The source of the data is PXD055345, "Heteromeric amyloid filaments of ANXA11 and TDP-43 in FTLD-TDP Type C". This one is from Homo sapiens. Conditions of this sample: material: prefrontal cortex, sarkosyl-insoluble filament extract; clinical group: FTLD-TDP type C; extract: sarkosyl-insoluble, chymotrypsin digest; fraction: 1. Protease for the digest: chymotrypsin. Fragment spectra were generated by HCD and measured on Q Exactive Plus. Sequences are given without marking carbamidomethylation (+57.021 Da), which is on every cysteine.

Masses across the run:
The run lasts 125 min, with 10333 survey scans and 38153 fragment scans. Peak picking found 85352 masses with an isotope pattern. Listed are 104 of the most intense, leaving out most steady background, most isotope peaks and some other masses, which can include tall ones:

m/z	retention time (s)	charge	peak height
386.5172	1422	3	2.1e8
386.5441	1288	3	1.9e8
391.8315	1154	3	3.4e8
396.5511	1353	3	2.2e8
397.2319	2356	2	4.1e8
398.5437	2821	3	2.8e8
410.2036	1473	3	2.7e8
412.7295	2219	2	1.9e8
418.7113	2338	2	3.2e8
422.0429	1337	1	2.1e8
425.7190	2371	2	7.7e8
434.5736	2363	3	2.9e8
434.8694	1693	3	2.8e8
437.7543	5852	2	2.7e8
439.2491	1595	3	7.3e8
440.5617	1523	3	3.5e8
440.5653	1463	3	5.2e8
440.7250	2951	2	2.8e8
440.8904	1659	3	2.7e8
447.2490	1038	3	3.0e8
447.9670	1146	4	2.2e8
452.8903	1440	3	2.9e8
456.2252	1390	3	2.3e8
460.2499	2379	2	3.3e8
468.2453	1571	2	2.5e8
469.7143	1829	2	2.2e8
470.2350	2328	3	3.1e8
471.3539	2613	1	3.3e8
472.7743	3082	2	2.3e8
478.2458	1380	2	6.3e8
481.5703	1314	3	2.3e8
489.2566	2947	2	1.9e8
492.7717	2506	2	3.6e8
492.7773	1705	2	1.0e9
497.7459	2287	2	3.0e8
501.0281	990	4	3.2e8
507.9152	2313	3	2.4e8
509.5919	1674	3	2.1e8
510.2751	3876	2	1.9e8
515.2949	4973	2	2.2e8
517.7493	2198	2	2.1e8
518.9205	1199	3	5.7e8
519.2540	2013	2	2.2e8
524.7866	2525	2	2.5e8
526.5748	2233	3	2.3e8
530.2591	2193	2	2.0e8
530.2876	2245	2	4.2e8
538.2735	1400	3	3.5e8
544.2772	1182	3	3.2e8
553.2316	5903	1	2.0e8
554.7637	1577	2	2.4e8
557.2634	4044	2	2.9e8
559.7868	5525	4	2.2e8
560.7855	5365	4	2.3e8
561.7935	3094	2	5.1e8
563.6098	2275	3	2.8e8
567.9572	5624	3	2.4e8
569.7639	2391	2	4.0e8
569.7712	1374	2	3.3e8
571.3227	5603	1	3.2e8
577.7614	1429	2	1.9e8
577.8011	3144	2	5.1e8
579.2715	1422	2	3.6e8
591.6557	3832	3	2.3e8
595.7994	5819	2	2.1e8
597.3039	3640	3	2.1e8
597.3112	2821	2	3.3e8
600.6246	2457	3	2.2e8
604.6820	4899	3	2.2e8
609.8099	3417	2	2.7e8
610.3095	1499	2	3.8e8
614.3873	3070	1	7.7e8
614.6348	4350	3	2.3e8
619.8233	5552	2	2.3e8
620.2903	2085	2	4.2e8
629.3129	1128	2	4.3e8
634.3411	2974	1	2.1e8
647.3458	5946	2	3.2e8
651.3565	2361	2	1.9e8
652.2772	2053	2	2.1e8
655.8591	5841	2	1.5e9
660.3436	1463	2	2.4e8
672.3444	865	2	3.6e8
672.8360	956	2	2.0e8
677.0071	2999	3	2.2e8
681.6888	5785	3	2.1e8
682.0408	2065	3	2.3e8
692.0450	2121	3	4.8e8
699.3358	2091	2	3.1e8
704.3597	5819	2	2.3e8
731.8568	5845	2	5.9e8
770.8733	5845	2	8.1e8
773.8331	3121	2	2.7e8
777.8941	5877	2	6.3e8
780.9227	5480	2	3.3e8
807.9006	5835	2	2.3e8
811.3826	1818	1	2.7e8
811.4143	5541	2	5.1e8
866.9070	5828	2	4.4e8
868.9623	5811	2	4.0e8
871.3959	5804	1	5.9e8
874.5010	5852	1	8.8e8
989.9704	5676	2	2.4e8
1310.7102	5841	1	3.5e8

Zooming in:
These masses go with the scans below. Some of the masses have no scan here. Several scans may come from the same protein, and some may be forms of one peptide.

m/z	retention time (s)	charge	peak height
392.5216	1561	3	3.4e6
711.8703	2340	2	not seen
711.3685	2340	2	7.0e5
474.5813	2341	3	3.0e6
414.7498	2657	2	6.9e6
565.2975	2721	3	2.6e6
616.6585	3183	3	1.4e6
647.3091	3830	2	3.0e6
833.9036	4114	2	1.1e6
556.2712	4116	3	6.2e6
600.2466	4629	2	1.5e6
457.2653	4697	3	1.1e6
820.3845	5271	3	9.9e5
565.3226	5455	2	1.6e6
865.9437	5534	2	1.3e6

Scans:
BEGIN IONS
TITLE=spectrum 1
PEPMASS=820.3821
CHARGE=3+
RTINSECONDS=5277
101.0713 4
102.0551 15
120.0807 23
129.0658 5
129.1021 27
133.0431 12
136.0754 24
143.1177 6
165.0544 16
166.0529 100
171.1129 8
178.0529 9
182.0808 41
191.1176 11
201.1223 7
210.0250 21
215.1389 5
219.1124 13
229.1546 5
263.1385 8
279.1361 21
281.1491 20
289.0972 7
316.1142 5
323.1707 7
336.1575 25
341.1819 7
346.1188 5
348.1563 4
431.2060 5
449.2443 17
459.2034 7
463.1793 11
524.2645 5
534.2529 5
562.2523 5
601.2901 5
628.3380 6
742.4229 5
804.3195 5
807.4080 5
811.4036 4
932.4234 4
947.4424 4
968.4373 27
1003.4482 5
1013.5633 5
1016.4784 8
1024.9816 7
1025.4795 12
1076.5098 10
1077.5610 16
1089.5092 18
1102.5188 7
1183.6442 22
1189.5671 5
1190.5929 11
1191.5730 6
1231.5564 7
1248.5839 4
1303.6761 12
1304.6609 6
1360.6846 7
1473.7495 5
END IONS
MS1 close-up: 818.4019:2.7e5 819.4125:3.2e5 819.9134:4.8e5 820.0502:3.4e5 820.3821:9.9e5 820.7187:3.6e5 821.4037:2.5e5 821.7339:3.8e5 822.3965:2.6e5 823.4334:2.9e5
Top hit: GACGLSEEKAVEKFGEENIEVY picked at isotope +1 (confidence 90%)
Fragment matches: 182.0808 y_1 | 968.4373 b_18^2+ | 136.0754 imm. Y | 120.0807 imm. F | 281.1491 y_2 | 1089.5092 b_20^2+ | 102.0551 imm. E | 1025.4795 b_19^2+ M+1 | 133.0431 imm. C(cam) | 463.1793 int FGEE | 1076.5098 y_19-18^2+ | 263.1385 y_2-18 | 1016.4784 b_19-17^2+ | 289.0972 b_3 | 459.2034 b_5 | 1102.5188 b_11 | 1231.5564 b_12 | 1024.9816 b_19^2+ | 129.0658 b_2 | 1003.4482 b_10 | 346.1188 b_4 | 316.1142 int GEE | 804.3195 b_8 | 431.2060 a_5 | 101.0713 a_2 | 932.4234 b_9

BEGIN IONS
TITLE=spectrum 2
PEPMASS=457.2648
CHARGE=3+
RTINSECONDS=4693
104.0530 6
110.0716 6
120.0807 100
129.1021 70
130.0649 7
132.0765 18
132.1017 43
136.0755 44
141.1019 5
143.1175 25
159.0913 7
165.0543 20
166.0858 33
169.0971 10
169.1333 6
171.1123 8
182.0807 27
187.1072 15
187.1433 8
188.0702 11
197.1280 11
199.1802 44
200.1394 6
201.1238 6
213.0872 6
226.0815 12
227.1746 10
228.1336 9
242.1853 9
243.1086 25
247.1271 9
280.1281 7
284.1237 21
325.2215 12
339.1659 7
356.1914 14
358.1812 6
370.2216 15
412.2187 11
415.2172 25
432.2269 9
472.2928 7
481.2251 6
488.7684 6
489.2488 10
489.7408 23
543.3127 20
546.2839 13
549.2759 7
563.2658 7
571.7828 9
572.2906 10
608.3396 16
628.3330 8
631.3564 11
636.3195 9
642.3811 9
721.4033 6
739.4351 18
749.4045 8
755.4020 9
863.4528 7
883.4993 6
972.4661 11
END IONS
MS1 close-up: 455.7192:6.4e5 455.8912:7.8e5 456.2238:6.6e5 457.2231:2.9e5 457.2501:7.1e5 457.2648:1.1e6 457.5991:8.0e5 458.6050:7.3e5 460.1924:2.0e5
Top hit: NQLKFPVKPADL (confidence 99%)
Fragment matches: 120.0807 imm. F | 132.1017 y_1 | 243.1086 b_2 | 415.2172 y_4 | 284.1237 int PAD | 543.3127 y_5 | 739.4351 y_7 | 608.3396 int PVKPAD | 370.2216 y_7^2+ | 356.1914 b_3 | 325.2215 int PVK | 226.0815 b_2-17 | 631.3564 b_5 | 412.2187 int KPAD | 247.1271 y_2 | 642.3811 y_6 | 472.2928 int KFPV | 339.1659 b_3-17

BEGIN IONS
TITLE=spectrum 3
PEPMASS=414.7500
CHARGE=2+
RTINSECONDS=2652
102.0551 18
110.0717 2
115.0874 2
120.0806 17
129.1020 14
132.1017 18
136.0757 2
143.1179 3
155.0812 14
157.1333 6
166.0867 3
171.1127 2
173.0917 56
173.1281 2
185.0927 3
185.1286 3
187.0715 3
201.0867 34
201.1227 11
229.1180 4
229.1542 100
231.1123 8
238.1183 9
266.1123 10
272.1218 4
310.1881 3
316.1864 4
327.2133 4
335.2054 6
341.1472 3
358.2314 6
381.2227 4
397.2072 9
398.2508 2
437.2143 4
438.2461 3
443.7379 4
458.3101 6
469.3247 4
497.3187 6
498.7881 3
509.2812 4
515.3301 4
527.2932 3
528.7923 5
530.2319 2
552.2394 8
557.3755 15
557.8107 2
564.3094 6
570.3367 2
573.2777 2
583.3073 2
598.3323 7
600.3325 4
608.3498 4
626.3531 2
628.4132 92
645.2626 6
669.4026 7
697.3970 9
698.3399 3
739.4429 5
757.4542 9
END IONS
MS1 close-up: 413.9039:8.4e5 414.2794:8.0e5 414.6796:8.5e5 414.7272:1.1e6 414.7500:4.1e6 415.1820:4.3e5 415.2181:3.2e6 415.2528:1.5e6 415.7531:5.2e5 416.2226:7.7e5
Top hit: AEAVRAVL (confidence 98%)
Fragment matches: 628.4132 y_6 | 173.0917 a_2 | 201.0867 b_2 | 102.0551 imm. E | 132.1017 y_1 | 557.3755 y_5 | 757.4542 y_7 | 697.3970 b_7 | 598.3323 b_6 | 669.4026 a_7 | 458.3101 y_4 | 739.4429 y_7-18 | 272.1218 b_3 | 509.2812 b_5-18 | 327.2133 int AVR | 143.1179 int AV-28 | 527.2932 b_5 | 398.2508 int AVRA | 171.1127 int AV | 570.3367 a_6

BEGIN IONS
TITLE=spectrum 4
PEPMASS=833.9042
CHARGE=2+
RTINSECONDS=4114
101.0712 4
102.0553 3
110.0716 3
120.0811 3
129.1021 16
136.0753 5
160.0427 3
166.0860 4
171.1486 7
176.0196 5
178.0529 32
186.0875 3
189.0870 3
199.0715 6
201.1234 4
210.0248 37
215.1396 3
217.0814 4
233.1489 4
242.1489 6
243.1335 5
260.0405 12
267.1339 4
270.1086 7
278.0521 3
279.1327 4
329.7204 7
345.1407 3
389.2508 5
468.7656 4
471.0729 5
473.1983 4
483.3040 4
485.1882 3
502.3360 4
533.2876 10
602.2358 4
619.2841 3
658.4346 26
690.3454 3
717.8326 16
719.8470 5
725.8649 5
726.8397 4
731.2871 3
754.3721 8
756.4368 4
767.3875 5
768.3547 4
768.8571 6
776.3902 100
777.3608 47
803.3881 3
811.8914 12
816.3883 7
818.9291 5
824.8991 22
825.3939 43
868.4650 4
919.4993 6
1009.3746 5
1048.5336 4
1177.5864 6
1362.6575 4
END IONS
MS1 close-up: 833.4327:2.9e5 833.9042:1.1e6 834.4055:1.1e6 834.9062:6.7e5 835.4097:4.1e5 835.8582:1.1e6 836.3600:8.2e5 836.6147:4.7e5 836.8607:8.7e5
Top hit: DTAGQEEYDRLRTL (confidence 99%)
Fragment matches: 776.3902 y_13^2+ | 825.3939 prec-17^2+ | 658.4346 y_5 | 824.8991 prec-18^2+ | 717.8326 b_12^2+ | 533.2876 y_8^2+ | 270.1086 b_3-18 | 199.0715 b_2-18 | 1177.5864 y_9-17 | 919.4993 y_7-17 | 768.8571 b_13^2+ M+1 | 725.8649 y_12^2+ | 136.0753 imm. Y | 767.3875 y_13-18^2+ | 389.2508 y_3 | 1009.3746 b_9 | 468.7656 y_7^2+ | 233.1489 y_2 | 217.0814 b_2 | 1362.6575 y_11-17 | 101.0712 imm. Q | 756.4368 y_6-17 | 473.1983 b_5 | 602.2358 b_6 | 768.3547 b_13^2+ | 502.3360 y_4 | 1048.5336 y_8-17 | 690.3454 y_11^2+ | 102.0553 imm. E | 186.0875 int GQ | 731.2871 b_7 | 189.0870 a_2 | 345.1407 b_4 | 215.1396 y_2-18

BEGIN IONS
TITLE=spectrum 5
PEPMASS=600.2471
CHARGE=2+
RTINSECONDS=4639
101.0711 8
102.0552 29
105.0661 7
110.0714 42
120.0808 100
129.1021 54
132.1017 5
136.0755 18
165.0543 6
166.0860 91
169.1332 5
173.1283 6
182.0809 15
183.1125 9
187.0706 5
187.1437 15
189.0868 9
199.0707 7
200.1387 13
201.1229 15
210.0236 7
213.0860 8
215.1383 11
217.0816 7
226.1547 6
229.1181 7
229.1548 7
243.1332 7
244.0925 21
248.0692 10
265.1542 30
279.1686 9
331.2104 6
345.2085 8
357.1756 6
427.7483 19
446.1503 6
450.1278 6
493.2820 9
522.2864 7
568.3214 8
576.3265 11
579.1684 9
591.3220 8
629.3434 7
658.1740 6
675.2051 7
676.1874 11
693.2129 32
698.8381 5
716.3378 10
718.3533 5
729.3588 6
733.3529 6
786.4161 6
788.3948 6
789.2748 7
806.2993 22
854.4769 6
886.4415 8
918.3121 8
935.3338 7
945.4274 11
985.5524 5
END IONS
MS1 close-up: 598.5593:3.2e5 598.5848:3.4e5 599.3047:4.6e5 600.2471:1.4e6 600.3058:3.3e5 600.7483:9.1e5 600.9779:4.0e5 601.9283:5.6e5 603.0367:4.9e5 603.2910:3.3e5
Top hit: SCSDENIEVF (confidence 99%)
Fragment matches: 120.0808 imm. F | 166.0860 y_1 | 693.2129 b_6 | 265.1542 y_2 | 102.0552 imm. E | 806.2993 b_7 | 676.1874 b_6-17 | 248.0692 b_2 | 579.1684 b_5 | 918.3121 b_8-17 | 935.3338 b_8 | 789.2748 b_7-17 | 675.2051 b_6-18 | 357.1756 int ENI | 446.1503 int SDEN | 450.1278 b_4

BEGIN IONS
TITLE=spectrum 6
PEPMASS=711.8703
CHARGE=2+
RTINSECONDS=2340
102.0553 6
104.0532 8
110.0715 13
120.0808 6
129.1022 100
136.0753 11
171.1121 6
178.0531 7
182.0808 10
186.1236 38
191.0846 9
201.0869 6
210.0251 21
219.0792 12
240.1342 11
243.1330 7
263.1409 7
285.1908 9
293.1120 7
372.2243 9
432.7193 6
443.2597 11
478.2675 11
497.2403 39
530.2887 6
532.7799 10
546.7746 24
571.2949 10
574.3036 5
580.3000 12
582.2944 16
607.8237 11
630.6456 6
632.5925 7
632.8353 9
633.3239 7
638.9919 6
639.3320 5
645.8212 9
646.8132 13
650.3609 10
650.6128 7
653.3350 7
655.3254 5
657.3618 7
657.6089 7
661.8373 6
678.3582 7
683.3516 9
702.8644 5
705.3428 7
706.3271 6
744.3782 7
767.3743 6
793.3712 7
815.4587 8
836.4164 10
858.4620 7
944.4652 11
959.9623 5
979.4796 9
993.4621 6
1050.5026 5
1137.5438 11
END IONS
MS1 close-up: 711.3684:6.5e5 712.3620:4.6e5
Top hit: VGKSASVDAEKSML picked at isotope +1 (confidence 99%)
Fragment matches: 129.1022 a_2 | 580.3000 b_12^2+ | 1137.5438 y_11 | 478.2675 y_4 | 443.2597 b_5 | 944.4652 b_10 | 571.2949 b_12-18^2+ | 645.8212 b_13^2+ | 372.2243 b_4 | 979.4796 y_9 | 285.1908 b_3 | 104.0532 imm. M | 633.3239 y_12^2+ | 263.1409 y_2 | 678.3582 y_6 | 744.3782 b_8 | 793.3712 y_7 | 661.8373 y_13^2+ | 530.2887 b_6 | 102.0553 imm. E | 702.8644 prec-17^2+ | 1050.5026 y_10

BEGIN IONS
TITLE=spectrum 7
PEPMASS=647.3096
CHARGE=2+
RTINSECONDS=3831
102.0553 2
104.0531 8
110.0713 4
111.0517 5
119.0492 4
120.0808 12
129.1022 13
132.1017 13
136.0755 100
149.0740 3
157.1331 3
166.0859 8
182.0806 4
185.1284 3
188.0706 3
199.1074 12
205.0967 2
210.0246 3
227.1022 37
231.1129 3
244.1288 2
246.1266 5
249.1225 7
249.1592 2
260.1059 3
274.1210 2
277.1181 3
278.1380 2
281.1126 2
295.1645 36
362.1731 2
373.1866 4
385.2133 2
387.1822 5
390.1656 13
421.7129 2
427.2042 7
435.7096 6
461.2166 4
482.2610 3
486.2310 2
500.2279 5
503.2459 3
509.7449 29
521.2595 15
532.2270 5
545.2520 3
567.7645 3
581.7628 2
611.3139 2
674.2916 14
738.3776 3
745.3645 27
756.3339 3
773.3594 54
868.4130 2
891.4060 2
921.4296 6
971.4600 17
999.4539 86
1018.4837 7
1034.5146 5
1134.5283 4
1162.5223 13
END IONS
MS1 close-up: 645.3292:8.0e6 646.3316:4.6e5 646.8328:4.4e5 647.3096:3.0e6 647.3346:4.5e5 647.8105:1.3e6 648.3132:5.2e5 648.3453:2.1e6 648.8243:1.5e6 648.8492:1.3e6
Top hit: MQEREVPEYL (confidence 98%)
Fragment matches: 136.0755 imm. Y | 999.4539 b_8 | 773.3594 b_6 | 227.1022 int PE | 295.1645 y_2 | 745.3645 a_6 | 971.4600 a_8 | 521.2595 y_4 | 674.2916 b_5 | 132.1017 y_1 | 390.1656 int PEY | 1162.5223 b_9 | 199.1074 int PE-28 | 104.0531 imm. M | 435.7096 b_7^2+ | 1034.5146 y_8 | 500.2279 b_8^2+ | 387.1822 b_6^2+ | 1134.5283 a_9 | 260.1059 b_2 | 756.3339 b_6-17 | 503.2459 y_4-18 | 545.2520 b_4 | 581.7628 b_9^2+ | 102.0553 imm. E

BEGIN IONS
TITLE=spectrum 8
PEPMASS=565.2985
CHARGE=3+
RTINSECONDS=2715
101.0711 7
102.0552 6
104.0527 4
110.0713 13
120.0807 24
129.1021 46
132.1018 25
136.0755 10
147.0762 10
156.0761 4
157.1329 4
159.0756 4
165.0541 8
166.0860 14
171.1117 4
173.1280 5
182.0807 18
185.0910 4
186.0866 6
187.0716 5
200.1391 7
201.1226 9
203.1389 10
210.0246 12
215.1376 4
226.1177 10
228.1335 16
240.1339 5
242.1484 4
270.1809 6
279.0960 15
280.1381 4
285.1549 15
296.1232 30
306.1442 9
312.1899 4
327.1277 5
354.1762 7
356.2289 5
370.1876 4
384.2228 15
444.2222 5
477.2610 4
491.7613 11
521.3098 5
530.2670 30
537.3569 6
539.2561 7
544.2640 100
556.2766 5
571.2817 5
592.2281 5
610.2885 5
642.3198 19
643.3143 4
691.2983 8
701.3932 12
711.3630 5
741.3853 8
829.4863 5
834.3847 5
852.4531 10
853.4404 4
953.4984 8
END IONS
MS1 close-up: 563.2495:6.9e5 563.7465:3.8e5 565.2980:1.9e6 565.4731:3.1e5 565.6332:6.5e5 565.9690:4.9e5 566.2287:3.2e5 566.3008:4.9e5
Top hit: KEQGQAPITPQQGQAL (confidence 90%)
Fragment matches: 132.1018 y_1 | 642.3198 b_6 | 203.1389 y_2 | 852.4531 b_8 | 953.4984 b_9 | 741.3853 y_7 | 101.0711 imm. Q | 102.0552 imm. E | 571.2817 b_5 | 240.1339 b_2-18 | 477.2610 b_9^2+ | 370.1876 b_7^2+ | 185.0910 b_3-17^2+

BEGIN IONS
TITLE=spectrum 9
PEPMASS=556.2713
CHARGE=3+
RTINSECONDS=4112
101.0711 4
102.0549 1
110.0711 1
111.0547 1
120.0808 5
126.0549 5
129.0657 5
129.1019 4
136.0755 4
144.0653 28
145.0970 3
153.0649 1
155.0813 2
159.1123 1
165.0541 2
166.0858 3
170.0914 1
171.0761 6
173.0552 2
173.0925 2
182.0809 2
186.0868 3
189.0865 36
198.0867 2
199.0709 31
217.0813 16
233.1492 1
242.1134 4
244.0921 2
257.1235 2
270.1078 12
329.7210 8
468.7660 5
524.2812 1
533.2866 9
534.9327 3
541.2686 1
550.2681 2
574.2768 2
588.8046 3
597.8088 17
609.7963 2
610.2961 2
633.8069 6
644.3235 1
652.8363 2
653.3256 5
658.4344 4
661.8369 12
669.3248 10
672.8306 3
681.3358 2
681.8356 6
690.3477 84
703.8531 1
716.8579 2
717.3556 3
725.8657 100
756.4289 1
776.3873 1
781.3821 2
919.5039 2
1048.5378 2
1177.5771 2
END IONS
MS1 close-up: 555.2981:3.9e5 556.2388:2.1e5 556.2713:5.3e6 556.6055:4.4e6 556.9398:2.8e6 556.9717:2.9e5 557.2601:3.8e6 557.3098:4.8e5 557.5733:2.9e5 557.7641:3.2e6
Same neutral mass as scan 4, at another charge and at about the same time. Recurring here: that scan's b_2, y_2, y_5, y_7^2+, y_8^2+, y_11^2+, y_12^2+ and y_13^2+.
Top hit: DTAGQEEYDRLRTL (confidence 99%)
Fragment matches: 725.8657 y_12^2+ | 690.3477 y_11^2+ | 189.0865 a_2 | 199.0709 b_2-18 | 597.8088 y_9^2+ | 217.0813 b_2 | 270.1078 b_3-18 | 661.8369 y_10^2+ | 533.2866 y_8^2+ | 329.7210 y_5^2+ | 681.8356 y_11-17^2+ | 129.0657 int AG | 468.7660 y_7^2+ | 653.3256 y_10-17^2+ | 658.4344 y_5 | 101.0711 imm. Q | 136.0755 imm. Y | 717.3556 y_12-17^2+ | 145.0970 int TA-28 | 588.8046 y_9-18^2+ | 186.0868 int GQ | 652.8363 y_10-18^2+ | 173.0925 int TA | 550.2681 prec-18^3+ | 919.5039 y_7-17 | 681.3358 y_11-18^2+ | 1177.5771 y_9-17 | 155.0813 int TA-18 | 257.1235 int AGQ | 1048.5378 y_8-17 | 716.8579 y_12-18^2+ | 756.4289 y_6-17 | 102.0549 imm. E | 524.2812 y_8-18^2+ | 233.1492 y_2 | 776.3873 y_13^2+

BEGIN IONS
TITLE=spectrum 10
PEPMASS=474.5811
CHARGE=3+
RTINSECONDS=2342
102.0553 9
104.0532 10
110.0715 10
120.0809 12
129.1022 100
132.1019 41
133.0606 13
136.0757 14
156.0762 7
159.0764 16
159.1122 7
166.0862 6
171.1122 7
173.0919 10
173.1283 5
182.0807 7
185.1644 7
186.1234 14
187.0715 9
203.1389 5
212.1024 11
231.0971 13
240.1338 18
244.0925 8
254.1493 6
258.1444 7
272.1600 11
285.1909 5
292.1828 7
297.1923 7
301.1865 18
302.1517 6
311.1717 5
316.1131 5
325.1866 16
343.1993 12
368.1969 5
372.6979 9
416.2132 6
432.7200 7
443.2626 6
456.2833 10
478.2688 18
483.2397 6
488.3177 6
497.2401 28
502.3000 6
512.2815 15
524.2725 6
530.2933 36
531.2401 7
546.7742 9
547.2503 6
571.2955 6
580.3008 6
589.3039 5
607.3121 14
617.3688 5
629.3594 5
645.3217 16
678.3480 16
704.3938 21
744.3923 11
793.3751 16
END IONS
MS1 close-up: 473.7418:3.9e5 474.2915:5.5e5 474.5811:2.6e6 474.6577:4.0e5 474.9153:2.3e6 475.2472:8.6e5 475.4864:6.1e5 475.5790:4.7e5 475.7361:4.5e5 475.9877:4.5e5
Top hit: VGKSASVDAEKSML (confidence 99%)
Fragment matches: 129.1022 a_2 | 132.1019 y_1 | 530.2933 b_6 | 240.1338 int EK-18 | 478.2688 y_4 | 678.3480 y_6 | 159.0764 int SA | 793.3751 y_7 | 512.2815 b_6-18 | 607.3121 y_5 | 186.1234 int GK | 744.3923 b_8 | 104.0532 imm. M | 372.6979 b_8^2+ | 102.0553 imm. E | 187.0715 int DA | 258.1444 int EK | 580.3008 b_12^2+ | 571.2955 b_12-18^2+ | 416.2132 int AEKS | 443.2626 b_5 | 502.3000 a_6 | 629.3594 b_7 | 589.3039 y_5-18 | 285.1909 b_3 | 316.1131 int DAE

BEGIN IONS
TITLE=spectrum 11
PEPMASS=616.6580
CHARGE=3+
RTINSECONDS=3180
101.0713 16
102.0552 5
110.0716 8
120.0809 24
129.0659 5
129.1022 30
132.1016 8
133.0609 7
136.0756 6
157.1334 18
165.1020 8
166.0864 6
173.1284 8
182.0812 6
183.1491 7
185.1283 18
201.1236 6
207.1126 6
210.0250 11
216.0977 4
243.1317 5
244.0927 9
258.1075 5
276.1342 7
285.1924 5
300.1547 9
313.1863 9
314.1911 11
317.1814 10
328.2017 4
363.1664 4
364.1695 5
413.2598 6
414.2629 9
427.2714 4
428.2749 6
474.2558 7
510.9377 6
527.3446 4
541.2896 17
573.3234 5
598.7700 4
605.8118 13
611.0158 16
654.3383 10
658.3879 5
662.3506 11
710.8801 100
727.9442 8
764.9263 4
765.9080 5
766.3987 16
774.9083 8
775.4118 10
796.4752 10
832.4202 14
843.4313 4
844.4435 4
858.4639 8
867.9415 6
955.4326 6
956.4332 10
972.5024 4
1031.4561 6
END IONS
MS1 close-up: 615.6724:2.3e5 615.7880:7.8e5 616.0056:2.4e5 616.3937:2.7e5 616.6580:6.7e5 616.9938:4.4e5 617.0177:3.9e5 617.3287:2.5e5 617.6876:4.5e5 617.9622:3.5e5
Top hit: LADQPIEAPEEPRRNL (confidence 99%)
Fragment matches: 710.8801 y_12^2+ | 185.1283 b_2 | 157.1334 a_2 | 541.2896 y_9^2+ | 766.3987 y_13-17^2+ | 101.0713 imm. Q | 832.4202 y_14^2+ | 605.8118 y_10^2+ | 662.3506 y_11^2+ | 775.4118 y_13^2+ M+1 | 300.1547 b_3 | 774.9083 y_13^2+ | 132.1016 y_1 | 867.9415 y_15^2+ | 765.9080 y_13-18^2+ | 102.0552 imm. E | 328.2017 y_5^2+

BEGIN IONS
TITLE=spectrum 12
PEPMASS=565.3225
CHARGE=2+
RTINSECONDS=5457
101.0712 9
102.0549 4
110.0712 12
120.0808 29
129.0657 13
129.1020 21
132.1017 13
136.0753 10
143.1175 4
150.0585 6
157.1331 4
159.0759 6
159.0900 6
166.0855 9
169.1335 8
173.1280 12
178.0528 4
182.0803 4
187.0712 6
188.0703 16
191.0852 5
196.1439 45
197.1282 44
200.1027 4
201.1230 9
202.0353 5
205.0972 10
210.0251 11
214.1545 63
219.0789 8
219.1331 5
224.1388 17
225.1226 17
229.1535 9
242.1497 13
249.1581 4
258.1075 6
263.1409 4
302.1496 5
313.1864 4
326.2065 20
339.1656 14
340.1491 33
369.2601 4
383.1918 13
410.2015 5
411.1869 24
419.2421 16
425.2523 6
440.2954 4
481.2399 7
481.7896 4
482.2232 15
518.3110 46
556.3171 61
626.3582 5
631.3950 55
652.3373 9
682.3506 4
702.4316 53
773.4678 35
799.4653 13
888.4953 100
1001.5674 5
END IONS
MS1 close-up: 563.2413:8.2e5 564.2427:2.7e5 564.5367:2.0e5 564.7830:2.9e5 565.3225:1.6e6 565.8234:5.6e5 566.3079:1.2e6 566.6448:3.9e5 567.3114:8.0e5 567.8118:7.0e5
Top hit: QIDAAIVRIM (confidence 99%)
Fragment matches: 888.4953 y_8 | 214.1545 a_2 | 556.3171 prec-18^2+ | 631.3950 y_5 | 702.4316 y_6 | 518.3110 y_4 | 773.4678 y_7 | 340.1491 b_3-17 | 411.1869 b_4-17 | 224.1388 b_2-18 | 225.1226 b_2-17 | 419.2421 y_3 | 482.2232 b_5-17 | 339.1656 b_3-18 | 242.1497 b_2 | 101.0712 a_1 | 481.2399 b_5-18 | 425.2523 b_8-18^2+ | 150.0585 y_1 | 258.1075 int DAA | 187.0712 int DA | 159.0759 int DA-28 | 410.2015 b_4-18 | 481.7896 b_9-18^2+ | 369.2601 int IVR | 263.1409 y_2 | 440.2954 int AIVR

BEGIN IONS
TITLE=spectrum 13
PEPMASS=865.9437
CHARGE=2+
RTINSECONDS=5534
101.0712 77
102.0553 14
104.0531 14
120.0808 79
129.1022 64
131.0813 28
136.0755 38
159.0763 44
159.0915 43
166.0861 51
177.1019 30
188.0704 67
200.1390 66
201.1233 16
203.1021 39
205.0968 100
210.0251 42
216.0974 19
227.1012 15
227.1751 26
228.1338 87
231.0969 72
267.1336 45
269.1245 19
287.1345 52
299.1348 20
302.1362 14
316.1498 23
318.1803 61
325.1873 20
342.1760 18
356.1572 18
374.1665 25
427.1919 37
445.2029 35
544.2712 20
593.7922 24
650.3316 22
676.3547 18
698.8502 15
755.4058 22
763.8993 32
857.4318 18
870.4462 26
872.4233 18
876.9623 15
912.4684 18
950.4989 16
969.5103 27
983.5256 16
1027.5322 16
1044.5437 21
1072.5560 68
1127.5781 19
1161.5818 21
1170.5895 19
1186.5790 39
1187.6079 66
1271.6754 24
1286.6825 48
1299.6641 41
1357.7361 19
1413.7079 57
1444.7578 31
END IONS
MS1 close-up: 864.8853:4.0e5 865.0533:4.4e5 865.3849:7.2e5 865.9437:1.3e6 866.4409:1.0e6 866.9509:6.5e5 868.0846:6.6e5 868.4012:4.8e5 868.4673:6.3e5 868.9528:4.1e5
Top hit: SAQSAVDGRTVNLNLW (confidence 99%)
Fragment matches: 205.0968 y_1 | 228.1338 int NL | 101.0712 imm. Q | 200.1390 int NL-28 | 1187.6079 y_10 | 318.1803 y_2 | 1413.7079 b_14 | 287.1345 b_3 | 1286.6825 y_11 | 159.0763 b_2 | 159.0915 imm. W | 1299.6641 b_13 | 1186.5790 b_12 | 427.1919 b_5-18 | 445.2029 b_5 | 763.8993 b_15^2+ | 1444.7578 y_13 | 131.0813 a_2 | 374.1665 b_4 | 1271.6754 a_13 | 593.7922 b_12^2+ | 650.3316 b_13^2+ | 544.2712 b_6 | 269.1245 b_3-18 | 1170.5895 y_10-17 | 216.0974 int QS | 356.1572 b_4-18 | 857.4318 prec-17^2+ | 872.4233 b_9 | 342.1760 int NLN | 201.1233 int TV | 698.8502 b_14-17^2+

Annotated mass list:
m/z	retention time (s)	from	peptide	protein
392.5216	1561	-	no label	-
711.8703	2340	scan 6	VGKSASVDAEKSML picked at isotope +1	CUL4B (or a close relative)
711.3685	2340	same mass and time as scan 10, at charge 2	VGKSASVDAEKSML	CUL4B (or a close relative)
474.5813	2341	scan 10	VGKSASVDAEKSML	CUL4B (or a close relative)
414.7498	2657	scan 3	AEAVRAVL	RHOG
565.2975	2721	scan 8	KEQGQAPITPQQGQAL	RHOG
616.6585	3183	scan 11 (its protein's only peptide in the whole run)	LADQPIEAPEEPRRNL	UTRN (rests on one peptide)
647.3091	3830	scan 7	MQEREVPEYL	CUL4B (or a close relative)
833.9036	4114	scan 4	DTAGQEEYDRLRTL	RHOG
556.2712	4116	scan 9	DTAGQEEYDRLRTL	RHOG
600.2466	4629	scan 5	SCSDENIEVF	VXN
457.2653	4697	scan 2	NQLKFPVKPADL	CUL4B
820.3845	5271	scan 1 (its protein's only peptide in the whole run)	GACGLSEEKAVEKFGEENIEVY picked at isotope +1	TXNRD1 (rests on one peptide)
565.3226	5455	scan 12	QIDAAIVRIM	CUL4B (or a close relative)
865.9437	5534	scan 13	SAQSAVDGRTVNLNLW	RHOG

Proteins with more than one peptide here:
- Scans 2, 6, 7, 10 and 12: 4 peptides of Cullin-4B (CUL4B, Q13620). These scans cover residues 405-414, 617-630, 849-858 and 875-886 of its 913 residues. 3 of the peptides could also come from a close relative.
- Scans 3, 4, 8, 9 and 13: 4 peptides of Rho-related GTP-binding protein RhoG (RHOG, P84095). These scans cover residues 41-70, 130-145 and 170-177 of its 191 residues.